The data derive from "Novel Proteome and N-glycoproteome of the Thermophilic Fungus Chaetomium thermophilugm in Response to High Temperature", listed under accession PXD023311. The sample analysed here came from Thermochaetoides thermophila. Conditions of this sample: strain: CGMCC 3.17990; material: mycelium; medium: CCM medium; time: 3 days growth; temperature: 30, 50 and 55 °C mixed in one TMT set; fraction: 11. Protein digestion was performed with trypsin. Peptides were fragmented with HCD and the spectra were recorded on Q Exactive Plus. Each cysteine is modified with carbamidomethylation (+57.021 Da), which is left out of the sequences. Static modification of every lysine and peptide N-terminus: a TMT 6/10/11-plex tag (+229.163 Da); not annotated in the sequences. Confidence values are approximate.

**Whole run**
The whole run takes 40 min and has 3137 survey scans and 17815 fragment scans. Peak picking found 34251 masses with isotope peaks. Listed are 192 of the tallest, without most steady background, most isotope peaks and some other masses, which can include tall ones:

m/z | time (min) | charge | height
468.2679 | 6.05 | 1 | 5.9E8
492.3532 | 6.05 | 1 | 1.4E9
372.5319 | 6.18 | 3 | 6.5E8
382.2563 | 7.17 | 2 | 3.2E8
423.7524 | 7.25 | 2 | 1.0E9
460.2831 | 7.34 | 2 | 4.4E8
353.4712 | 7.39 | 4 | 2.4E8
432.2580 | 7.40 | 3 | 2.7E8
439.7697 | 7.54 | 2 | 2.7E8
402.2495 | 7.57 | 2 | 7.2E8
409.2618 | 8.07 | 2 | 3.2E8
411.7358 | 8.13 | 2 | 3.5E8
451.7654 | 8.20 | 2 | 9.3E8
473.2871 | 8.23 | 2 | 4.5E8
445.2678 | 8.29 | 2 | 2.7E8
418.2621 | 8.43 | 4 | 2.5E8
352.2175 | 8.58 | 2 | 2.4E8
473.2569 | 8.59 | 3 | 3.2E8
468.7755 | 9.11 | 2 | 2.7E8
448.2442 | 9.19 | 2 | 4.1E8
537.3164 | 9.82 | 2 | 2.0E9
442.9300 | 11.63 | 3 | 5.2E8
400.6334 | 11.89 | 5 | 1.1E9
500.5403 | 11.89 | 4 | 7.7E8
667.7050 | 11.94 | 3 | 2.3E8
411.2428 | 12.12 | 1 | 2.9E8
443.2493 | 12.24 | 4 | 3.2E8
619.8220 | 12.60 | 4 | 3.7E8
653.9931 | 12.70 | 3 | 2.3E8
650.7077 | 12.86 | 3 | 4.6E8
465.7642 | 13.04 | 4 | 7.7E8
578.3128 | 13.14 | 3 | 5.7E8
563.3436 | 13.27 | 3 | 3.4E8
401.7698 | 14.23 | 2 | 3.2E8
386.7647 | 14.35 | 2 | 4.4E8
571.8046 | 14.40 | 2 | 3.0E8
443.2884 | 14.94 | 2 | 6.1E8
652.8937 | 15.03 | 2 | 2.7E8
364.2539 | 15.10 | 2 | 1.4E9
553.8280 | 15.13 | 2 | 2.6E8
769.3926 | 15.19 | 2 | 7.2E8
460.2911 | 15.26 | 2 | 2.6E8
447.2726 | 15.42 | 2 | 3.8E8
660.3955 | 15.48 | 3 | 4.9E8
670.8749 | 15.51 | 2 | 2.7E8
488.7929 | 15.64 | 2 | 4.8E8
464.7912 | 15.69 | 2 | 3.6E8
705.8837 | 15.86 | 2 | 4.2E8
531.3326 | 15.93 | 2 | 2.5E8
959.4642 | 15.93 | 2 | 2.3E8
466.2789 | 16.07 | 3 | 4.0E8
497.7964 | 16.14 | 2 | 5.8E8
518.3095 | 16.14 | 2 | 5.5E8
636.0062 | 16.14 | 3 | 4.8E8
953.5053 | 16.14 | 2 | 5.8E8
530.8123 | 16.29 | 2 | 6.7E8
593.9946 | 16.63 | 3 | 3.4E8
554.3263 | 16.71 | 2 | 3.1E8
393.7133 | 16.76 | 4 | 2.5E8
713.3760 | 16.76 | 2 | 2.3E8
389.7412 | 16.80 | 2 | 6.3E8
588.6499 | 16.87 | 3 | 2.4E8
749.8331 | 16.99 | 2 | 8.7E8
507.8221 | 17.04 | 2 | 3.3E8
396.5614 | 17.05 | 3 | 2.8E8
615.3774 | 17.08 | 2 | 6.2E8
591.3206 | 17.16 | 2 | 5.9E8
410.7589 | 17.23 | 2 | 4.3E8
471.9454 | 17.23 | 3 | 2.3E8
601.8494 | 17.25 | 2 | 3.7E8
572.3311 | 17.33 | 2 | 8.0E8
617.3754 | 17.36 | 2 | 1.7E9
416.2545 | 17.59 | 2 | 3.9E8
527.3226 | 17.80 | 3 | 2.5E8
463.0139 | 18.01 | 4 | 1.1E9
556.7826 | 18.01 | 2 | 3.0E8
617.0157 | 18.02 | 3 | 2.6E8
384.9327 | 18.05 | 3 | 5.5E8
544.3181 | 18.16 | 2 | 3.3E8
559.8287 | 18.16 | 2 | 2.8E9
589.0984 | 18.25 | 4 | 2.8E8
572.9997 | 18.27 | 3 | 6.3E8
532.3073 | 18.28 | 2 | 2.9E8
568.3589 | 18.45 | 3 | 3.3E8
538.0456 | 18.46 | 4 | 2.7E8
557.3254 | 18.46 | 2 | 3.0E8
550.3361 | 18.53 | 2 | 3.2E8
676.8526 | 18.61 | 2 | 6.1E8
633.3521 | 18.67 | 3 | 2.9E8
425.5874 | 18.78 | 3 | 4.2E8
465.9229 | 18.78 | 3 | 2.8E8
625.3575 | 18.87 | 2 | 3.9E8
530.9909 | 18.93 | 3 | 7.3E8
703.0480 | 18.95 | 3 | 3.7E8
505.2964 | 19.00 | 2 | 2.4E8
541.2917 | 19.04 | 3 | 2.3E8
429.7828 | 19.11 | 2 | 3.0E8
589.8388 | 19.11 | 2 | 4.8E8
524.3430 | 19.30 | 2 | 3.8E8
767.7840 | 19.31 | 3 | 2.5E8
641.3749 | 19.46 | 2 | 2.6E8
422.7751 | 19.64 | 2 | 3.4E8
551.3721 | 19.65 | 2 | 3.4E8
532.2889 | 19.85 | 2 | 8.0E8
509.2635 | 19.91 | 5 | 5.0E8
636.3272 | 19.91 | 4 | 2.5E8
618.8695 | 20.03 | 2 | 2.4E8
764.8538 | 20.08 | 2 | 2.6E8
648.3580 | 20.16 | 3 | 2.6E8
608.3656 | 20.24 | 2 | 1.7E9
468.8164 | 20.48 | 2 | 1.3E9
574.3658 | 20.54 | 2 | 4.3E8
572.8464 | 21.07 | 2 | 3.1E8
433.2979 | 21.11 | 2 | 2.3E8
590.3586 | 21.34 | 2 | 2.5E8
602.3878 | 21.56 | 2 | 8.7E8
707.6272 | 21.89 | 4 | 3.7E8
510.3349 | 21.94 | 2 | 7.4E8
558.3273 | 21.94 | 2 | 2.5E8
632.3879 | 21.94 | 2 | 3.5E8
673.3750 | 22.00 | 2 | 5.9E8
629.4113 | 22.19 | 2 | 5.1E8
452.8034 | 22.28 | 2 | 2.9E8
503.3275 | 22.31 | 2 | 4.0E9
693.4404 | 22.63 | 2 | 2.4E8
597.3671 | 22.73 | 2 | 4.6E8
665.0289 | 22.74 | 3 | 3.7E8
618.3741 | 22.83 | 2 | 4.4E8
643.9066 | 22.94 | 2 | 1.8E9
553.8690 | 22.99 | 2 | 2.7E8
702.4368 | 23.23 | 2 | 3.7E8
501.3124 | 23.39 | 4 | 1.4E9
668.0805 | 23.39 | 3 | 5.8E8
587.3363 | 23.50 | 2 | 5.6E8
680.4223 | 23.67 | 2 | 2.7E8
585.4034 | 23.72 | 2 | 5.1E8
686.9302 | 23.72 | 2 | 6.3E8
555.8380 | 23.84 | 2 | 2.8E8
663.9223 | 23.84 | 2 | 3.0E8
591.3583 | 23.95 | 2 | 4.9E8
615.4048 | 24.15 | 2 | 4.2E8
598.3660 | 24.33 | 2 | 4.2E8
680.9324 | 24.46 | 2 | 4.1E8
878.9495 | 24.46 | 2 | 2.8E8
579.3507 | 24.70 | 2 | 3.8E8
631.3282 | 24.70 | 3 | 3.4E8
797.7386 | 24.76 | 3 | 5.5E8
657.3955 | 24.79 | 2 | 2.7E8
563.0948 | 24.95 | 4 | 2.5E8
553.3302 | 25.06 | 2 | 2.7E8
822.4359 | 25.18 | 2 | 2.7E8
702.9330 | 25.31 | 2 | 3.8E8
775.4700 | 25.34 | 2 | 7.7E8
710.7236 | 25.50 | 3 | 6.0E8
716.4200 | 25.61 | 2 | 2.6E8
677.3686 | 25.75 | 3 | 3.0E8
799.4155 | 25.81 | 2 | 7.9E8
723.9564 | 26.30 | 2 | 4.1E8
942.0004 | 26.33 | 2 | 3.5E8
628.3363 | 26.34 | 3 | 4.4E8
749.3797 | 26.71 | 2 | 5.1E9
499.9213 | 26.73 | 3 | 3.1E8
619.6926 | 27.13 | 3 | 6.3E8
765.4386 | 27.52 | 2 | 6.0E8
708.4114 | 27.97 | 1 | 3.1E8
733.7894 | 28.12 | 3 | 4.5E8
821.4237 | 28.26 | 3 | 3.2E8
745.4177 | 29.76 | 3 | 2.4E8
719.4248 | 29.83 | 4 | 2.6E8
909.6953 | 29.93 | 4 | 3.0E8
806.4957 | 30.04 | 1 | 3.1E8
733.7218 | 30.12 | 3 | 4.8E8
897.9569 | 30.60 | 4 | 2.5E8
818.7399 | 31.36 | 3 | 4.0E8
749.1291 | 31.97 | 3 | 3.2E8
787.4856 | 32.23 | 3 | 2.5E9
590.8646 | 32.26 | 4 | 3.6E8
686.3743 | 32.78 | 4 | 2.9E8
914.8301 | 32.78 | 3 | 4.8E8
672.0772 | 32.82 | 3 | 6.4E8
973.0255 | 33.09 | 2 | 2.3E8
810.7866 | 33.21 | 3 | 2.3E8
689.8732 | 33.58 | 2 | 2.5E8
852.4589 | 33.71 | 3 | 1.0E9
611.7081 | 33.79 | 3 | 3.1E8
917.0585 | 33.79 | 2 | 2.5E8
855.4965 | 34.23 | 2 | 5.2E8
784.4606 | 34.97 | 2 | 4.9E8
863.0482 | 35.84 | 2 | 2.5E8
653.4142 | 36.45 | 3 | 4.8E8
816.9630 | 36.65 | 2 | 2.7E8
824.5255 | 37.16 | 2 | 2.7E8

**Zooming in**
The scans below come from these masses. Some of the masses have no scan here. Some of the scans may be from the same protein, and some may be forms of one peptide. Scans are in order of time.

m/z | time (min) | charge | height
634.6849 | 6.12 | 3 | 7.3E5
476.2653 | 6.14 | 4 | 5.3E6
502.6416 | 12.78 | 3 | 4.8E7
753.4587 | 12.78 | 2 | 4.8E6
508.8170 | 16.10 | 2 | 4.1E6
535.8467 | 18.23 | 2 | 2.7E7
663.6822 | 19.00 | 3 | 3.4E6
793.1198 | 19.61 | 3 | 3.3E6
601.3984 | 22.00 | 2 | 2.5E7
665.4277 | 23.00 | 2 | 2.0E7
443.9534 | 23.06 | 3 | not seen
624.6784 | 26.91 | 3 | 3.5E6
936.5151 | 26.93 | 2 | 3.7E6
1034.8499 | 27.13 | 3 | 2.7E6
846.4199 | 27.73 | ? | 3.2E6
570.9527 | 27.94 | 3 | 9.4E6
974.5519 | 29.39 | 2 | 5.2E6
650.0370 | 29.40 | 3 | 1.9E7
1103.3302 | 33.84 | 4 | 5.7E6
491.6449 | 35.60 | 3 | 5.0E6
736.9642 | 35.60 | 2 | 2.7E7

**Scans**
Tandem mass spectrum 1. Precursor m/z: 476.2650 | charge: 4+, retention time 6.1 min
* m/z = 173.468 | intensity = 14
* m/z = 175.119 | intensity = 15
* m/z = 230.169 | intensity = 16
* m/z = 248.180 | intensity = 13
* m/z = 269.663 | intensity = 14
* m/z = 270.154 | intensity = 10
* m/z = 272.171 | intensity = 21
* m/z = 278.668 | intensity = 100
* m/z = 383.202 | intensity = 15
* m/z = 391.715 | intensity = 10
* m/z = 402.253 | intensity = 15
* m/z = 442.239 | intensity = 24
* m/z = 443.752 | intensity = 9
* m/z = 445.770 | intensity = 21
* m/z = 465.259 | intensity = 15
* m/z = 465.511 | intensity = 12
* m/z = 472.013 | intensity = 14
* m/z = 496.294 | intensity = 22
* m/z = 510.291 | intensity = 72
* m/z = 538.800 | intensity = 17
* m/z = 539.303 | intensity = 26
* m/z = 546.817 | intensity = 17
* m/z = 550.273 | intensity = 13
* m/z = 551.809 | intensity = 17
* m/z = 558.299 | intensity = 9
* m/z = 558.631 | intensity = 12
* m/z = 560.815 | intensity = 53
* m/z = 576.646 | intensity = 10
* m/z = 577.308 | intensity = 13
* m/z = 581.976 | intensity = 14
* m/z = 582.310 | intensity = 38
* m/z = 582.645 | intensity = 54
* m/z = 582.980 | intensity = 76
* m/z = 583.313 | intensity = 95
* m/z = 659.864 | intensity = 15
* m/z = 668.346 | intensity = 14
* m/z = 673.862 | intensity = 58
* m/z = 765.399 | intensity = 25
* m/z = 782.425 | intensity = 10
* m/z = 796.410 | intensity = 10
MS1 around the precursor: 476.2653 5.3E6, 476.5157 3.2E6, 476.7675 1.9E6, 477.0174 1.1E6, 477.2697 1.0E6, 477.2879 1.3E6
Sequence: SKESETPEQRPR, 99%
Protein: Transglutaminase-like domain-containing protein (CTHT_0030220, G0S3Q2, Chaetomium thermophilum)
Annotated peaks:
175.119 y1
230.169 cleaved tag
270.154 y4-NH3^2+
272.171 y2
278.668 y4^2+
383.202 y6-NH3^2+
391.715 y6^2+
402.253 b3^2+
442.239 y7^2+
445.770 b4^2+
472.013 p-NH3^4+
510.291 b5^2+
539.303 y4-NH3
550.273 y9^2+
551.809 b6-H2O^2+
560.815 b6^2+
576.646 b11^3+
668.346 y5-NH3
673.862 b8^2+
765.399 y6-NH3
782.425 y6

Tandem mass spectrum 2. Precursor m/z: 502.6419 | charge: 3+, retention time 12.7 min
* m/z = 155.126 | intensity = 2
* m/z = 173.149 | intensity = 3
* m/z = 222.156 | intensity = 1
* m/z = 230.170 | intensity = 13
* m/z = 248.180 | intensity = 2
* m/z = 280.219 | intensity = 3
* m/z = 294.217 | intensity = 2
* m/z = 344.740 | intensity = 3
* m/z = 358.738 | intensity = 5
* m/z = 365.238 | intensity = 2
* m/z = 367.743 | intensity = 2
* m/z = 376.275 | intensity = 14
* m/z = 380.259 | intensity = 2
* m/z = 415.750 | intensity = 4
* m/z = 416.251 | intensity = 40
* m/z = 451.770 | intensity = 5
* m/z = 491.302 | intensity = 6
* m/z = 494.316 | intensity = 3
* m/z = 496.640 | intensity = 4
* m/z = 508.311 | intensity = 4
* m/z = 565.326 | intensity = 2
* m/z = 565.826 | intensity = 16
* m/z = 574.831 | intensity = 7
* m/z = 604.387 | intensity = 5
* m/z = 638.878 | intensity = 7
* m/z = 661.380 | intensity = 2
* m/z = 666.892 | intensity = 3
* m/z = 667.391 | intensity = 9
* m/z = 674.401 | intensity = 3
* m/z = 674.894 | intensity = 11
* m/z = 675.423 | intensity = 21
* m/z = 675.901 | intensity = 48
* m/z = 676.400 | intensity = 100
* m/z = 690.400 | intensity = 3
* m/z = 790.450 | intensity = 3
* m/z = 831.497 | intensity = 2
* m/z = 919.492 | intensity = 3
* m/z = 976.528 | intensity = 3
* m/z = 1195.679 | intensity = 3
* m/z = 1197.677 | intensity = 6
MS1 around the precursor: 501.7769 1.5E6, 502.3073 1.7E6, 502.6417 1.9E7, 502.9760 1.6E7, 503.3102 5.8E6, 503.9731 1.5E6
Sequence: KEDALDK, 99%
Protein: Uncharacterized protein (CTHT_0035080, G0S6P1, Chaetomium thermophilum)
Annotated peaks:
230.170 cleaved tag
294.217 b1^2+
358.738 b2^2+
376.275 y1
416.251 b3^2+
451.770 b4^2+
491.302 y2
496.640 p-H2O^3+
508.311 b5^2+
565.826 b6^2+
604.387 y3
675.423 y4
790.450 y5
831.497 b3
919.492 y6

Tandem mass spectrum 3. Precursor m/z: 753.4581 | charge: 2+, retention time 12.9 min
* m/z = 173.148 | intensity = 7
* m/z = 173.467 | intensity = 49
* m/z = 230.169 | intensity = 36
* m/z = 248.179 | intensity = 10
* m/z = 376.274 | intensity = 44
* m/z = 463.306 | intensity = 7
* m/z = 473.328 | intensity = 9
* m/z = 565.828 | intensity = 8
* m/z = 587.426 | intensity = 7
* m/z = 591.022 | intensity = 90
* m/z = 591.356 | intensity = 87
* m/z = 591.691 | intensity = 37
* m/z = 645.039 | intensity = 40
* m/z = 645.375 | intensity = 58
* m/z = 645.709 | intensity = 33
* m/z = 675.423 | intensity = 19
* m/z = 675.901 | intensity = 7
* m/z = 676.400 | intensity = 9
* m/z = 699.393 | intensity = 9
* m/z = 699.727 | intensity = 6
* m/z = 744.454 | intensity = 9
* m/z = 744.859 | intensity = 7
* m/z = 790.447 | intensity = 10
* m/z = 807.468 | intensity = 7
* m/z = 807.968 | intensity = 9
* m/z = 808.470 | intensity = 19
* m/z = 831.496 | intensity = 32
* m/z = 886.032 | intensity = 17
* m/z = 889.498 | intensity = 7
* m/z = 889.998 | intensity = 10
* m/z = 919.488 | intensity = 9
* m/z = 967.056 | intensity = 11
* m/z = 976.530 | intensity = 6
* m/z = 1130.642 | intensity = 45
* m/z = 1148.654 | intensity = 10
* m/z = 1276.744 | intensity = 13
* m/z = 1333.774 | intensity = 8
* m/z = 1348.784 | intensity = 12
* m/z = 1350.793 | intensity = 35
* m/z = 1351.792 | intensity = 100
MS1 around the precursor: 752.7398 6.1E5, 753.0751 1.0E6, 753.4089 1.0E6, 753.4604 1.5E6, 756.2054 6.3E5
The same neutral mass as scan 2, in a different charge state and at about the same time. The peaks in common include scan 2's b3, b6^2+, y1, y4, y5 and y6.
Sequence: KEDALDK, 90%
Protein: Uncharacterized protein (CTHT_0035080, G0S6P1, Chaetomium thermophilum)
Annotated peaks:
230.169 cleaved tag
376.274 y1
565.828 b6^2+
587.426 b1
675.423 y4
744.454 p-H2O^2+
790.447 y5
831.496 b3
919.488 y6
1130.642 b6

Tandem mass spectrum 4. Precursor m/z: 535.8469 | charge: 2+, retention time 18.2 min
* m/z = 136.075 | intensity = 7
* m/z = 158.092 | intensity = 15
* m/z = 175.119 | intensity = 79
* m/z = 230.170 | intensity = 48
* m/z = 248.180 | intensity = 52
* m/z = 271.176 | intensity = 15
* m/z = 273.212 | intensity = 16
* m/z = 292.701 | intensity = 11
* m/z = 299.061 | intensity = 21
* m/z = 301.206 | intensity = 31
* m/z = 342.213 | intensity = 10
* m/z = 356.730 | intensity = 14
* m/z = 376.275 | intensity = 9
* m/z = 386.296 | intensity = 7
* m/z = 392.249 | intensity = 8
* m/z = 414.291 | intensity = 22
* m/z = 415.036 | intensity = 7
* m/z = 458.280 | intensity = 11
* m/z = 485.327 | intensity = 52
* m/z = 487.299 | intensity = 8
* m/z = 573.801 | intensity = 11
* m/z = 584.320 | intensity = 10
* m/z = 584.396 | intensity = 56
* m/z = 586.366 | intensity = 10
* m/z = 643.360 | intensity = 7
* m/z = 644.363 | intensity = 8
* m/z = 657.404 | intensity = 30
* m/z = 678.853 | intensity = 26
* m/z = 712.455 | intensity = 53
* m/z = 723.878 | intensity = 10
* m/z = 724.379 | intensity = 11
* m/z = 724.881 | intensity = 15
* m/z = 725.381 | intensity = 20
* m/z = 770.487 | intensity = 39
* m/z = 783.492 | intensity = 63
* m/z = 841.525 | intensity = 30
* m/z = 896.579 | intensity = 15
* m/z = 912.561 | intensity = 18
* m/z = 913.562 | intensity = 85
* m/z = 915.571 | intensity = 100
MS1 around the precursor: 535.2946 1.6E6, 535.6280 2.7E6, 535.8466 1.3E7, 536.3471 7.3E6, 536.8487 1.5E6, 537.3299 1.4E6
Sequence: AIAVQALR, 99%
Protein: Putative TATA binding protein interacting protein (CTHT_0027780, G0S784, Chaetomium thermophilum)
Annotated peaks:
158.092 y1-NH3
175.119 y1
230.170 cleaved tag
271.176 y2-NH3
273.212 a1
301.206 b1
342.213 y3-NH3
386.296 a2
414.291 b2
485.327 b3
487.299 y4
584.396 b4
586.366 y5
657.404 y6
712.455 b5
770.487 y7
783.492 b6
896.579 b7

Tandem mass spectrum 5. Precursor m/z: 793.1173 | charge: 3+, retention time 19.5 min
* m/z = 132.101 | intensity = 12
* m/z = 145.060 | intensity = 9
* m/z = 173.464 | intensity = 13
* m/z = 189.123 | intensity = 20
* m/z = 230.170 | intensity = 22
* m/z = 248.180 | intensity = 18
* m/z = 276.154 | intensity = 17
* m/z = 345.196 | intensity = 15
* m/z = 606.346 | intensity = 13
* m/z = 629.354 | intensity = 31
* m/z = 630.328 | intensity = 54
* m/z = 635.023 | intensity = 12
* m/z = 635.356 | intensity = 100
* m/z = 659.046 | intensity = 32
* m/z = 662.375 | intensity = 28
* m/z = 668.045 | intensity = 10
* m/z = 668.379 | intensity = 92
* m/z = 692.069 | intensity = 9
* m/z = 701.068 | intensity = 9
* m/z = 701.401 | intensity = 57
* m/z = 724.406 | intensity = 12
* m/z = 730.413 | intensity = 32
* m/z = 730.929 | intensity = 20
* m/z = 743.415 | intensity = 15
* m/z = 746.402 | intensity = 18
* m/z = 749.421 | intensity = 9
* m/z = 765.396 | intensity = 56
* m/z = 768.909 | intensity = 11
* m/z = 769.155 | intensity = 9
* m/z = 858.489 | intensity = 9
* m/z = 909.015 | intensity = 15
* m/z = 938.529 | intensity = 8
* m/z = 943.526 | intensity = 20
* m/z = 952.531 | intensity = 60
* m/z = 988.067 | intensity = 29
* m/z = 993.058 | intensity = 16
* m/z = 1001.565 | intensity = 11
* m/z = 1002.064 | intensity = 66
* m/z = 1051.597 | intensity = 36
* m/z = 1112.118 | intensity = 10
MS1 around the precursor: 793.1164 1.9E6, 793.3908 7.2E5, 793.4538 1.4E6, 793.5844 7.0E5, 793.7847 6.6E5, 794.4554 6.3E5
Sequence: EKEEEKPSATSVVSGL, 99%
Protein: Uncharacterized protein (CTHT_0035080, G0S6P1, Chaetomium thermophilum)
Annotated peaks:
132.101 y1
189.123 y2
230.170 cleaved tag
276.154 y3
662.375 y7
730.929 b6^2+
858.489 b9^2+
909.015 b10^2+
943.526 b11-H2O^2+
952.531 b11^2+
993.058 b12-H2O^2+
1002.064 b12^2+
1051.597 b13^2+

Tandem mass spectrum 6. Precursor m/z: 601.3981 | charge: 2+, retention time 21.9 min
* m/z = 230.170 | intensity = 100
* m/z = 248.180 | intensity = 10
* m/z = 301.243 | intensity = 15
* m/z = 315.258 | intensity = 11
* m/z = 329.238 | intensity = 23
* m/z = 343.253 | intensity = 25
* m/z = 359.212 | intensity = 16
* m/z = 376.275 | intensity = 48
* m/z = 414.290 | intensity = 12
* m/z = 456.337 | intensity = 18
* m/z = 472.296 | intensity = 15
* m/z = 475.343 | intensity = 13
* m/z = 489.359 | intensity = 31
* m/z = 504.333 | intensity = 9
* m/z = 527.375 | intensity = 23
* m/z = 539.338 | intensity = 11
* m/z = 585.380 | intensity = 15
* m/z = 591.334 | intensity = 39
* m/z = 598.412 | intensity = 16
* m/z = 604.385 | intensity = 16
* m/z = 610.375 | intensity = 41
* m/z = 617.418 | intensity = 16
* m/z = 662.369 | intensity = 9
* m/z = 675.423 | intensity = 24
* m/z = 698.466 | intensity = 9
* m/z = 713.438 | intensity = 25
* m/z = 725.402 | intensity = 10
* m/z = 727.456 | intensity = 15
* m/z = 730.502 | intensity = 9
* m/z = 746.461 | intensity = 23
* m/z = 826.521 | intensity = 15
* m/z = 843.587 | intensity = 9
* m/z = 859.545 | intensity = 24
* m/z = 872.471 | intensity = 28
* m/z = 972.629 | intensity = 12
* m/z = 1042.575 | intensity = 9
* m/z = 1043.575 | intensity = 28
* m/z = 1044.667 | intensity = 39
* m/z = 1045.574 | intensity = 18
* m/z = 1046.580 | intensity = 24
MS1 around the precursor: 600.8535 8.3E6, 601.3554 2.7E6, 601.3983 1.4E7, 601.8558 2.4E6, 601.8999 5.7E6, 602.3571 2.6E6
Sequence: LLAAEVK, 99%
Protein: COP9 signalosome complex subunit 5 (CTHT_0026970, G0S6V1, Chaetomium thermophilum)
Annotated peaks:
230.170 cleaved tag
315.258 a1
343.253 b1
376.275 y1
456.337 b2
475.343 y2
527.375 b3
598.412 b4
604.385 y3
675.423 y4
727.456 b5
746.461 y5
826.521 b6
859.545 y6

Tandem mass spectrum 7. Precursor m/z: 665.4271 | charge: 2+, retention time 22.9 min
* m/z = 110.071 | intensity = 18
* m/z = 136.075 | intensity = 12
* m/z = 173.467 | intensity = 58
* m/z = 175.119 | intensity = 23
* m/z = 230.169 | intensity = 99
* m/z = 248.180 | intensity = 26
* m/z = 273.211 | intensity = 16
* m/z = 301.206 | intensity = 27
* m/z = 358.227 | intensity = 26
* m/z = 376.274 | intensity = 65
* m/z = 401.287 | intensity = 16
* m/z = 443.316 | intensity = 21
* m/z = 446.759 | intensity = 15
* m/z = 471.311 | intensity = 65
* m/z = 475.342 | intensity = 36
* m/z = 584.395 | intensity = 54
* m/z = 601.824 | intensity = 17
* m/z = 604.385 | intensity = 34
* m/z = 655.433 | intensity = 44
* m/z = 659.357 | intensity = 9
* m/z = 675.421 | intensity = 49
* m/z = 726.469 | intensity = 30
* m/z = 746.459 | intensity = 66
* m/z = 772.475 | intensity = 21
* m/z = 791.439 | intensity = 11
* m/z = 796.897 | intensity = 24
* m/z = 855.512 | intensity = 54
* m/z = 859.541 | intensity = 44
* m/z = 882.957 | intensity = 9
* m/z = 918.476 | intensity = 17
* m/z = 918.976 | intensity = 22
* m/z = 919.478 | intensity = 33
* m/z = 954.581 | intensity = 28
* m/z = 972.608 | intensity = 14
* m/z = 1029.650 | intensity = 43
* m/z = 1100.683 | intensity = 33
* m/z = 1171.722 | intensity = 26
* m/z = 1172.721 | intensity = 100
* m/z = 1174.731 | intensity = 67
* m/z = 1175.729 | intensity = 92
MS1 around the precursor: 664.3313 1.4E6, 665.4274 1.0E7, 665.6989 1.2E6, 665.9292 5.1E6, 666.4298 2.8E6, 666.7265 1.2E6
Relative to scan 6, the neutral mass is about 128.06 Da heavier. The peaks in common include that scan's y1, y2, y3, y4, y5 and y6. Shifted by that mass: that scan's b1 to 471.311 (b3 here), b2 to 584.395 (b4 here), b3 to 655.433 (b5 here), b4 to 726.469 (b6 here), b5 to 855.512 (b7 here).
Sequence: AGLLAAEVK, 99%
Protein: COP9 signalosome complex subunit 5 (CTHT_0026970, G0S6V1, Chaetomium thermophilum)
Annotated peaks:
230.169 cleaved tag
273.211 a1
301.206 b1
358.227 b2
376.274 y1
443.316 a3
471.311 b3
475.342 y2
584.395 b4
604.385 y3
655.433 b5
675.421 y4
726.469 b6
746.459 y5
855.512 b7
859.541 y6
954.581 b8
1029.650 y8

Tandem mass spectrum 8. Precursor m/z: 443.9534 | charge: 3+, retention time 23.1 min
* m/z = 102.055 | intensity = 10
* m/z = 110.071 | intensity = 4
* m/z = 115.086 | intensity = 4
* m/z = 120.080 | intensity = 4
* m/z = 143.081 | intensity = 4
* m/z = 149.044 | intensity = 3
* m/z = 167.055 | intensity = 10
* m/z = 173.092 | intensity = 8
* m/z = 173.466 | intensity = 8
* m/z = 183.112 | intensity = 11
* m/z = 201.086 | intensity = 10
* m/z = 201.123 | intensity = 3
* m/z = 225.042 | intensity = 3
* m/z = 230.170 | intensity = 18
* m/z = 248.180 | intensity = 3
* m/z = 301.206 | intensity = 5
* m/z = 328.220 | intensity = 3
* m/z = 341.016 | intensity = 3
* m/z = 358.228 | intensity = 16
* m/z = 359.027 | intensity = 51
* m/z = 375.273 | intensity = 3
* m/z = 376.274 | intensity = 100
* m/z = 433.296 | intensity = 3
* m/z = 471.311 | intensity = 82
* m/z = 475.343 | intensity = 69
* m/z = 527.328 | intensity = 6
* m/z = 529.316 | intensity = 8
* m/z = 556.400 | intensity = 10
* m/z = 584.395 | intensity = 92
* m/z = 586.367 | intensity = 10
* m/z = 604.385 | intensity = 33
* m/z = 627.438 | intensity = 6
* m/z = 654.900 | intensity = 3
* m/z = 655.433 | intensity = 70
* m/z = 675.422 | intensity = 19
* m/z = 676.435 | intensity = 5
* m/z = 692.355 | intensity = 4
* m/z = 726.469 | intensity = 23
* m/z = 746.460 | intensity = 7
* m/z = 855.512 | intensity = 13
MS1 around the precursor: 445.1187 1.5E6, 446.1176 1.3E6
Same neutral mass as scan 7, in a different charge state and at about the same time. Shared peaks include scan 7's b5, b6, b7, y1, y2, y3, y4 and y5.
Sequence: AGLLAAEVK, 99%
Protein: COP9 signalosome complex subunit 5 (CTHT_0026970, G0S6V1, Chaetomium thermophilum)
Annotated peaks:
102.055 imm(E)
115.086 int AA-CO
143.081 int AA
173.092 int AE-CO
201.086 int AE
230.170 cleaved tag
301.206 b1
358.228 b2
376.274 y1
471.311 b3
475.343 y2
556.400 a4
584.395 b4
604.385 y3
627.438 a5
655.433 b5
675.422 y4
726.469 b6
746.460 y5
855.512 b7

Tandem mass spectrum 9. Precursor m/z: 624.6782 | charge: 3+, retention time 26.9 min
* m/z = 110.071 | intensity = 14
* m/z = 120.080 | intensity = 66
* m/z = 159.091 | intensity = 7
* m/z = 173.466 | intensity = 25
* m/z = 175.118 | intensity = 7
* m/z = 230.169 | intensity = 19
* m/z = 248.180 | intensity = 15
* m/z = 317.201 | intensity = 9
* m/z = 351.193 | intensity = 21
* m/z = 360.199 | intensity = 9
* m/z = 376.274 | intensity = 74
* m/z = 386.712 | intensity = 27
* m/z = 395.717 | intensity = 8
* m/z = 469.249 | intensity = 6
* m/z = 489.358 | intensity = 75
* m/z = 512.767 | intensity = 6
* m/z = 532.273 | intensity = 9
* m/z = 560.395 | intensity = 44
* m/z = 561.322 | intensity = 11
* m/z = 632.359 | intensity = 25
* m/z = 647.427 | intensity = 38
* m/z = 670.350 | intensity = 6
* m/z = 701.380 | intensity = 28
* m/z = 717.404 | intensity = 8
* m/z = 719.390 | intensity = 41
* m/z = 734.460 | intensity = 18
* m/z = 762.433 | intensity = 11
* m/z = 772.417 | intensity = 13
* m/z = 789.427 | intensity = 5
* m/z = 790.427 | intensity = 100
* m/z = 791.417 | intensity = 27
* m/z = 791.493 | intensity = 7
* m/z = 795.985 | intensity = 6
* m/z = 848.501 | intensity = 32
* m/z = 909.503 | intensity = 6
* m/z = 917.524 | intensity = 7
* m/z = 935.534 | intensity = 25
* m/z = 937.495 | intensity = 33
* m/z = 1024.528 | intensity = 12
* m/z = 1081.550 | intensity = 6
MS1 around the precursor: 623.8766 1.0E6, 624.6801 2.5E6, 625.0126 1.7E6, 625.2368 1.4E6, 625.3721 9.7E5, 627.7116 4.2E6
Sequence: SPFASAFSGGSSALK, 99%
Protein: Nucleoporin NUP56 (NUP56, G0S8I1, Chaetomium thermophilum)
Annotated peaks:
120.080 imm(F)
230.169 cleaved tag
317.201 b1
376.274 y1
489.358 y2
560.395 y3
561.322 b3
632.359 b4
647.427 y4
701.380 b5-H2O
719.390 b5
734.460 y5
762.433 a6
772.417 b6-H2O
790.427 b6
848.501 y7
909.503 a7
917.524 y8-H2O
935.534 y8
937.495 b7
1024.528 b8
1081.550 b9

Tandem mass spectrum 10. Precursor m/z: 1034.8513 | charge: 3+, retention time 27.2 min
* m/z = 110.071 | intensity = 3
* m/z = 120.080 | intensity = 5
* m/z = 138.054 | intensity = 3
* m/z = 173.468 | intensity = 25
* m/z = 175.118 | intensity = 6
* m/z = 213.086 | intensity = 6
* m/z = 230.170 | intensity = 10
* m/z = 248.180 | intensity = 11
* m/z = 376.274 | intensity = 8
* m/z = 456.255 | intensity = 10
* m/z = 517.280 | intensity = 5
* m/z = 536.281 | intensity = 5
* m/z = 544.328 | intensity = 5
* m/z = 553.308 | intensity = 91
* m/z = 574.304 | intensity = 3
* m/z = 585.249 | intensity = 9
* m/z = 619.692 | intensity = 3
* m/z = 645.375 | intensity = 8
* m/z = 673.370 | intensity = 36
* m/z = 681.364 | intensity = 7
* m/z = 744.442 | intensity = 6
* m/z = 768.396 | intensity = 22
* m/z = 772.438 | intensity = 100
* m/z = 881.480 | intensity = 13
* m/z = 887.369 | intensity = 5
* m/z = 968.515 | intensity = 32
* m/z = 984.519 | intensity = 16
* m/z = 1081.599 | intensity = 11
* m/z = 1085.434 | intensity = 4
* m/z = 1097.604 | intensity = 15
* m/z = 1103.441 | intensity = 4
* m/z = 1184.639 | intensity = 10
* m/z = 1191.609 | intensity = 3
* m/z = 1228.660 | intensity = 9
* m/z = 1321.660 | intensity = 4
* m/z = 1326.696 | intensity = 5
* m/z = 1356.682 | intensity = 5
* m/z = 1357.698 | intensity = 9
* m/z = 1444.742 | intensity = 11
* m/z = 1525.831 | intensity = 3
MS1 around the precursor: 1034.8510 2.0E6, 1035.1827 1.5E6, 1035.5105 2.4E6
Sequence: TGEGVVPDLSGDSSQSEFISISQPPPSR, 99%
Protein: Putative TATA binding protein interacting protein (CTHT_0027780, G0S784, Chaetomium thermophilum)
Annotated peaks:
120.080 imm(F)
175.118 y1
213.086 int PD
230.170 cleaved tag
456.255 y4
517.280 b3
536.281 y5-NH3
553.308 y5
574.304 b4
585.249 int PDLSGD
645.375 a5
673.370 b5
681.364 y6
744.442 a6
768.396 y7
772.438 b6
881.480 y8
968.515 y9
984.519 b8
1081.599 y10
1097.604 b9
1184.639 b10
1228.660 y11
1356.682 b12
1357.698 y12
1444.742 y13

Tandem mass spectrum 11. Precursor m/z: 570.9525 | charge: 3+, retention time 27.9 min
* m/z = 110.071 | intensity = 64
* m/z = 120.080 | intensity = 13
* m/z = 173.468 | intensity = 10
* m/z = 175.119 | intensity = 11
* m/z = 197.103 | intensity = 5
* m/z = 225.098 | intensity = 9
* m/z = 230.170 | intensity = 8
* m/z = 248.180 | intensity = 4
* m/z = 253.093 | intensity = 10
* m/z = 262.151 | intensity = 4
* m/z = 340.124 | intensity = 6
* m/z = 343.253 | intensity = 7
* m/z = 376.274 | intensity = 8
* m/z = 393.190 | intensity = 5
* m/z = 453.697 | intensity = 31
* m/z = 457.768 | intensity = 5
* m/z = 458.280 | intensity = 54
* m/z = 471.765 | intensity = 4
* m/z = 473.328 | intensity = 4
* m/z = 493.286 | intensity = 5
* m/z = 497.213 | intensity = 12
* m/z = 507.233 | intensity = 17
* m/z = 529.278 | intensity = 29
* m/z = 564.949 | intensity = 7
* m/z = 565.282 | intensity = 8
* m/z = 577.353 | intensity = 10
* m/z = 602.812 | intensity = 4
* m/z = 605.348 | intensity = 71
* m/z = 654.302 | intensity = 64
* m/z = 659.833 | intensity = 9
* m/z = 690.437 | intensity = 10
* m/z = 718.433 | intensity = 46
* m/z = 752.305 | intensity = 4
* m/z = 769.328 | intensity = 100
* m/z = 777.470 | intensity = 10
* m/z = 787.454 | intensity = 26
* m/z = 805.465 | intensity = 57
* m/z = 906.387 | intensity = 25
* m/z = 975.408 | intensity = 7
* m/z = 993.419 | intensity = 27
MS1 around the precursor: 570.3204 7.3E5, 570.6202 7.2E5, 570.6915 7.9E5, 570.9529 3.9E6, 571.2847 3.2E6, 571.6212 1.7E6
Sequence: IDFLSHDFNMSR, 99%
Protein: Putative TATA binding protein interacting protein (CTHT_0027780, G0S784, Chaetomium thermophilum)
Annotated peaks:
110.071 imm(H)
120.080 imm(F)
175.119 y1
197.103 int SH-CO
225.098 int SH
230.170 cleaved tag
253.093 int HD
262.151 y2
340.124 int SHD
343.253 b1
393.190 y3
453.697 y7^2+
458.280 b2
471.765 b6^2+
497.213 y8^2+
507.233 y4
529.278 b7^2+
564.949 p-H2O^3+
565.282 p-NH3^3+
577.353 a3
602.812 b8^2+
605.348 b3
654.302 y5
659.833 b9^2+
690.437 a4
718.433 b4
752.305 y6-NH3
769.328 y6
777.470 a5
787.454 b5-H2O
805.465 b5
906.387 y7
975.408 y8-H2O
993.419 y8

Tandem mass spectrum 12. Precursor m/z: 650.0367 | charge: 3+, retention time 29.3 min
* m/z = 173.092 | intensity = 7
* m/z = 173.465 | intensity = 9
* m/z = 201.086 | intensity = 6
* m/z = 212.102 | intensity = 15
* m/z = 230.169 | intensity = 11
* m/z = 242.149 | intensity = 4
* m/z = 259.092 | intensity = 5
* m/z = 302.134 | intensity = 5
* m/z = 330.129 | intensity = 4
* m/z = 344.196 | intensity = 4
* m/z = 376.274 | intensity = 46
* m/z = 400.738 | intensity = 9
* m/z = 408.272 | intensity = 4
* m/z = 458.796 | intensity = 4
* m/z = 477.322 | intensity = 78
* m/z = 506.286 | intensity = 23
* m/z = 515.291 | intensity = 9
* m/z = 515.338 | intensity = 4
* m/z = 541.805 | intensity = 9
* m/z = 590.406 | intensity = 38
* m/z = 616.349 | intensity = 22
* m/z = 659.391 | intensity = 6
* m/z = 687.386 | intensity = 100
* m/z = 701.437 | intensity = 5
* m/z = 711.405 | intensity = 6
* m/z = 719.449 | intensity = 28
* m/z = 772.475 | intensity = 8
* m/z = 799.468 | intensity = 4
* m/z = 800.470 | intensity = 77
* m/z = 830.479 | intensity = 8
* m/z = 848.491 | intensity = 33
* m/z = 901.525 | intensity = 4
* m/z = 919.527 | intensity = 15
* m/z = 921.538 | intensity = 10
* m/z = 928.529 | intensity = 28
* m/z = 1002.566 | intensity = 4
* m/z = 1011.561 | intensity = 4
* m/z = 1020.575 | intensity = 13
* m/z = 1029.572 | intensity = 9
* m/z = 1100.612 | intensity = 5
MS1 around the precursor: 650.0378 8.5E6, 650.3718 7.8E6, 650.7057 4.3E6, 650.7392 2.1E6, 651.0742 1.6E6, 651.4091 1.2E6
Sequence: ISGEAIQTAEELTK, 99%
Protein: Putative TATA binding protein interacting protein (CTHT_0027780, G0S784, Chaetomium thermophilum)
Annotated peaks:
173.092 int TA
201.086 int EA
230.169 cleaved tag
242.149 int IQ
259.092 int EE
302.134 int TAE
330.129 int AEE
376.274 y1
477.322 y2
590.406 y3
616.349 b4
659.391 a5
687.386 b5
701.437 y4-H2O
719.449 y4
772.475 a6
800.470 b6
830.479 y5-H2O
848.491 y5
901.525 y6-H2O
919.527 y6
928.529 b7
1002.566 y7-H2O
1011.561 b8-H2O
1020.575 y7
1029.572 b8
1100.612 b9

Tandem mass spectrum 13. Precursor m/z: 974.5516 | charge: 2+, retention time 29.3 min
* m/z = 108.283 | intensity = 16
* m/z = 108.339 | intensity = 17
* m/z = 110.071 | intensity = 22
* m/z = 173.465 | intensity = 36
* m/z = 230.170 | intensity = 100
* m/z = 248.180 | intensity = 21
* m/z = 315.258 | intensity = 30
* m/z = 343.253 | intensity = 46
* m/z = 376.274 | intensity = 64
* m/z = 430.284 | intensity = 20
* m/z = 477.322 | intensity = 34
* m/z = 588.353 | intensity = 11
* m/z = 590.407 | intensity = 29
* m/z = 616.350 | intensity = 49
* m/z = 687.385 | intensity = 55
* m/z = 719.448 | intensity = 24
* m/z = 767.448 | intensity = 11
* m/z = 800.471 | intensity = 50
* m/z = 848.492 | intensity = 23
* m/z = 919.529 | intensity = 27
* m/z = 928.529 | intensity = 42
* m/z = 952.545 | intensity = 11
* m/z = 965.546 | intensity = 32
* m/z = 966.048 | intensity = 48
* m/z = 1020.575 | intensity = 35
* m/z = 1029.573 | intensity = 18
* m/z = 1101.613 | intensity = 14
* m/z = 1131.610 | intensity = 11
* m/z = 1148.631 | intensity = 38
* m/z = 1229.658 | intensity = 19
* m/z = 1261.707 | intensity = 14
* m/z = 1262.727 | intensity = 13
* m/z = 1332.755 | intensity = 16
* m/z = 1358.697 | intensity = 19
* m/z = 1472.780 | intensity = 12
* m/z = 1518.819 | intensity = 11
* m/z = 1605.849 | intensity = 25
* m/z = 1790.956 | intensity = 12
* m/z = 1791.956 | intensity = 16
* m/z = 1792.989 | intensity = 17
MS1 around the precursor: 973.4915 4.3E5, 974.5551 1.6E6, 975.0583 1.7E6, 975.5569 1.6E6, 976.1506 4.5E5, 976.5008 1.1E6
The same neutral mass as scan 12, at another charge and at about the same time. The peaks in common include that scan's b8, y1, y2, y3, y4, y5, y6 and y7.
Sequence: ISGEAIQTAEELTK, 99%
Protein: Putative TATA binding protein interacting protein (CTHT_0027780, G0S784, Chaetomium thermophilum)
Annotated peaks:
230.170 cleaved tag
315.258 a1
343.253 b1
376.274 y1
430.284 b2
477.322 y2
588.353 a4
590.407 y3
616.350 b4
687.385 b5
719.448 y4
800.471 b6
848.492 y5
919.529 y6
928.529 b7
965.546 p-H2O^2+
966.048 p-H2O^2+ M+1
1020.575 y7
1029.573 b8
1131.610 y8-NH3
1148.631 y8
1229.658 b10
1261.707 y9
1332.755 y10
1358.697 b11
1518.819 y12
1605.849 y13

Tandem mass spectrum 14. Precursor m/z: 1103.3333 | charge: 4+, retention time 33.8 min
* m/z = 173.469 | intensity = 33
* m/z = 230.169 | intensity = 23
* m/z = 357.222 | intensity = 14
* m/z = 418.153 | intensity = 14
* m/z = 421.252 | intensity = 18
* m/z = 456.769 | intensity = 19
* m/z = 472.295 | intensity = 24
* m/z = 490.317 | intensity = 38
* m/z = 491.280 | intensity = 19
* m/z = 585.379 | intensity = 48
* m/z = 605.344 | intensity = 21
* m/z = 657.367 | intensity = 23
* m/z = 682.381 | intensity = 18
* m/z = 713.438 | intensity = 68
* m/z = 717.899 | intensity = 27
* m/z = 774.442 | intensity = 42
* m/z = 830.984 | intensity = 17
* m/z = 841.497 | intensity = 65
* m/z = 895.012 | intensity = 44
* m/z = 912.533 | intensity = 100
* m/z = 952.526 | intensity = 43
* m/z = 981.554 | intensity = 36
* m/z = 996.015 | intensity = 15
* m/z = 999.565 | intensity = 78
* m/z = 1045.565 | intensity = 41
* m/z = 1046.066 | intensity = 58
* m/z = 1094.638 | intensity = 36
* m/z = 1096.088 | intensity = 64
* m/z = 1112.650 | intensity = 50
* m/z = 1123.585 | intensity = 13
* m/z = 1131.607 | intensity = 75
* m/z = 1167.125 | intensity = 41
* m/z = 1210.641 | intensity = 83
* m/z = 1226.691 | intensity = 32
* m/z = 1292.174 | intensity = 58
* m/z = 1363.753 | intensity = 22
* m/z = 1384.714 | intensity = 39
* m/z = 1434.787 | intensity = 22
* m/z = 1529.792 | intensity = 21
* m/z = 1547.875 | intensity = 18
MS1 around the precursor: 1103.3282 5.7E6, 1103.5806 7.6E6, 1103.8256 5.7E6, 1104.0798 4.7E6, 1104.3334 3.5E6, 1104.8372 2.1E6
Sequence: EILQQASLNSTDLGQYSAATWDQILAATNKDDNK, 99%
Protein: Putative TATA binding protein interacting protein (CTHT_0027780, G0S784, Chaetomium thermophilum)
Annotated peaks:
230.169 cleaved tag
418.153 int NSTD
472.295 b2
490.317 y2
585.379 b3
605.344 y3
682.381 y8^2+
713.438 b4
717.899 y9^2+
774.442 y10^2+
830.984 y11^2+
841.497 b5
895.012 y12^2+
912.533 b6
952.526 y13^2+
981.554 b7-H2O
999.565 b7
1045.565 y14^2+
1046.066 y14^2+ M+1
1094.638 b8-H2O
1096.088 y15^2+
1112.650 b8
1131.607 y16^2+
1167.125 y17^2+
1210.641 y18^2+
1226.691 b9
1292.174 y19^2+
1363.753 y8
1384.714 y21^2+
1434.787 y9
1529.792 b12
1547.875 y10

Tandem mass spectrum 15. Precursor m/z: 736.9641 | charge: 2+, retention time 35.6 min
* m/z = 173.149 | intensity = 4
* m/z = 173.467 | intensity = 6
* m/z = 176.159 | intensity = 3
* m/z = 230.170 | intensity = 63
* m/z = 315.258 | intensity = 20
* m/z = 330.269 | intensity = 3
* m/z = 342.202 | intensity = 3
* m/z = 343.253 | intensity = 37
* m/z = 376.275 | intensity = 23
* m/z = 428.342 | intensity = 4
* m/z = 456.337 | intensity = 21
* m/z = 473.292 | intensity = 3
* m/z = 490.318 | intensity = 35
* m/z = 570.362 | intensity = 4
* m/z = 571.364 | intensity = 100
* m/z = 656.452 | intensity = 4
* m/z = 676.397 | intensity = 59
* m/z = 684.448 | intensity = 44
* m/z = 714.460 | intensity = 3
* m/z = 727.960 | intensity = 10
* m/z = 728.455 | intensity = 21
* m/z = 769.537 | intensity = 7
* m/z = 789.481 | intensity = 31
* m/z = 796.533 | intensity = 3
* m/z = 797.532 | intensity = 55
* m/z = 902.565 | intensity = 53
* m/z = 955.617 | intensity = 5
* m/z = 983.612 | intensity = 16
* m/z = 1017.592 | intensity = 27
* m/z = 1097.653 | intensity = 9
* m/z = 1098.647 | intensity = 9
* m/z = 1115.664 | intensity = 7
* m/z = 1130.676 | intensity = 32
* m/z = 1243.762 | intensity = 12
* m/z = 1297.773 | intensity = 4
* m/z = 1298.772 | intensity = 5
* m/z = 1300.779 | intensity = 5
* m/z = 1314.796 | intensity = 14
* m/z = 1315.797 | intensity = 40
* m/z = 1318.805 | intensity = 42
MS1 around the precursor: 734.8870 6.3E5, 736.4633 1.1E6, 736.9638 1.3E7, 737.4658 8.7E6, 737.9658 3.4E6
Sequence: LLDLLWNK, 99%
Protein: COP9 signalosome complex subunit 5 (CTHT_0026970, G0S6V1, Chaetomium thermophilum)
Annotated peaks:
230.170 cleaved tag
315.258 a1
342.202 int LDL
343.253 b1
376.275 y1
428.342 a2
456.337 b2
473.292 y2-NH3
490.318 y2
571.364 b3
656.452 a4
676.397 y3
684.448 b4
727.960 p-H2O^2+
728.455 p-NH3^2+
769.537 a5
789.481 y4
797.532 b5
902.565 y5
955.617 a6
983.612 b6
1017.592 y6
1097.653 b7
1098.647 b7 M+1
1130.676 y7

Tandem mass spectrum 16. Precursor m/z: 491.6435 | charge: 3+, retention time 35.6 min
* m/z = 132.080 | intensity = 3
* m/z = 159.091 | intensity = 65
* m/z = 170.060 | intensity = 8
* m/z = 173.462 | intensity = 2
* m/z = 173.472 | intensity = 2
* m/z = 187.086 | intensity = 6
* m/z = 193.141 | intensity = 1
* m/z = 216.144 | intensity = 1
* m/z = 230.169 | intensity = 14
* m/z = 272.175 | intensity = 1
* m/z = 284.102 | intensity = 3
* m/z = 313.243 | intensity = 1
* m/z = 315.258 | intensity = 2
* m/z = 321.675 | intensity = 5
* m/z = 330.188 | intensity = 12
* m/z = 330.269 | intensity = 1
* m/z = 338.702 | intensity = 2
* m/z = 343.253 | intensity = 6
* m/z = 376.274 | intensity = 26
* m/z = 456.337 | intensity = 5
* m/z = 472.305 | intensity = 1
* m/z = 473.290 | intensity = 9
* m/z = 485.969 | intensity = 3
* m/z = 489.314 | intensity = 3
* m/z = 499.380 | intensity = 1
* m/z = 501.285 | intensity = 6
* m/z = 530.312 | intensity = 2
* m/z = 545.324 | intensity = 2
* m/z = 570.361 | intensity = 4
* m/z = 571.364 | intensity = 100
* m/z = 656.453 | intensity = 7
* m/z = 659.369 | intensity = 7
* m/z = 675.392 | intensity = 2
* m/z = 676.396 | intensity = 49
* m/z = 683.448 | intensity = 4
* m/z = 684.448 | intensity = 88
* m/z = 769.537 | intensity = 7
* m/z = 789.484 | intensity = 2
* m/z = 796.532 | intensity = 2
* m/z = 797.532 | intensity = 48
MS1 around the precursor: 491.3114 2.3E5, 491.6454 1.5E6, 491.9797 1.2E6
Same neutral mass as scan 15, in a different charge state and at about the same time. Recurring here: that scan's b1, b2, b3, b4, b5, y1, y3 and y4.
Sequence: LLDLLWNK, 99%
Protein: COP9 signalosome complex subunit 5 (CTHT_0026970, G0S6V1, Chaetomium thermophilum)
Annotated peaks:
159.091 imm(W)
230.169 cleaved tag
315.258 a1
330.188 y3-NH3^2+
338.702 y3^2+
343.253 b1
376.274 y1
456.337 b2
472.305 y2-H2O
473.290 y2-NH3
485.969 p-NH3^3+
571.364 b3
656.453 a4
659.369 y3-NH3
676.396 y3
684.448 b4
769.537 a5
789.484 y4
797.532 b5

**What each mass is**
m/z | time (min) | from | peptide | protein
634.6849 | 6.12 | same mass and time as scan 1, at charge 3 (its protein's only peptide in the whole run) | SKESETPEQRPR | Transglutaminase-like domain-containing protein (G0S3Q2) (rests on one peptide)
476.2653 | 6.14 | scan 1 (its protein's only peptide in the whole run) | SKESETPEQRPR | Transglutaminase-like domain-containing protein (G0S3Q2) (rests on one peptide)
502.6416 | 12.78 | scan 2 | KEDALDK | Uncharacterized protein (G0S6P1)
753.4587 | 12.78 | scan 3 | KEDALDK | Uncharacterized protein (G0S6P1)
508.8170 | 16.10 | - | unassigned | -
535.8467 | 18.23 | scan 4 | AIAVQALR | Putative TATA binding protein interacting protein (G0S784)
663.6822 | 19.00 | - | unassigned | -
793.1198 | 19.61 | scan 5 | EKEEEKPSATSVVSGL | Uncharacterized protein (G0S6P1)
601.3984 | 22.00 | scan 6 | LLAAEVK | COP9 signalosome complex subunit 5 (G0S6V1)
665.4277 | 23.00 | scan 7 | AGLLAAEVK | COP9 signalosome complex subunit 5 (G0S6V1)
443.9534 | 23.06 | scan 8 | AGLLAAEVK | COP9 signalosome complex subunit 5 (G0S6V1)
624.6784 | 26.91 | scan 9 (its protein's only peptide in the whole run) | SPFASAFSGGSSALK | NUP56 (rests on one peptide)
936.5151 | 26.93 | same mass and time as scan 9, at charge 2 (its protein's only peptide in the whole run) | SPFASAFSGGSSALK | NUP56 (rests on one peptide)
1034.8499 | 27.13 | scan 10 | TGEGVVPDLSGDSSQSEFISISQPPPSR | Putative TATA binding protein interacting protein (G0S784)
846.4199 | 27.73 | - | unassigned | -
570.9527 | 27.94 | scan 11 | IDFLSHDFNMSR | Putative TATA binding protein interacting protein (G0S784)
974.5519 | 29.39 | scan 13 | ISGEAIQTAEELTK | Putative TATA binding protein interacting protein (G0S784)
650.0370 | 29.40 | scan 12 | ISGEAIQTAEELTK | Putative TATA binding protein interacting protein (G0S784)
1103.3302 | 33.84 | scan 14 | EILQQASLNSTDLGQYSAATWDQILAATNKDDNK | Putative TATA binding protein interacting protein (G0S784)
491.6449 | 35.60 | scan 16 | LLDLLWNK | COP9 signalosome complex subunit 5 (G0S6V1)
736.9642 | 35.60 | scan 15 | LLDLLWNK | COP9 signalosome complex subunit 5 (G0S6V1)

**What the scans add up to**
- Scans 2, 3 and 5: 2 peptides of Uncharacterized protein (CTHT_0035080, G0S6P1, Chaetomium thermophilum). These scans cover residues 56-62 and 111-126 of its 135 residues.
- Scans 4, 10, 11, 12, 13 and 14: 5 peptides of Putative TATA binding protein interacting protein (CTHT_0027780, G0S784, Chaetomium thermophilum). These scans cover residues 45-56, 456-483, 651-664, 1027-1060 and 1095-1102 of its 1353 residues.
- Scans 6, 7, 8, 15 and 16: 3 peptides of COP9 signalosome complex subunit 5 (CTHT_0026970, G0S6V1, Chaetomium thermophilum). These scans cover residues 3272-3279 and 3365-3373 of its 3382 residues.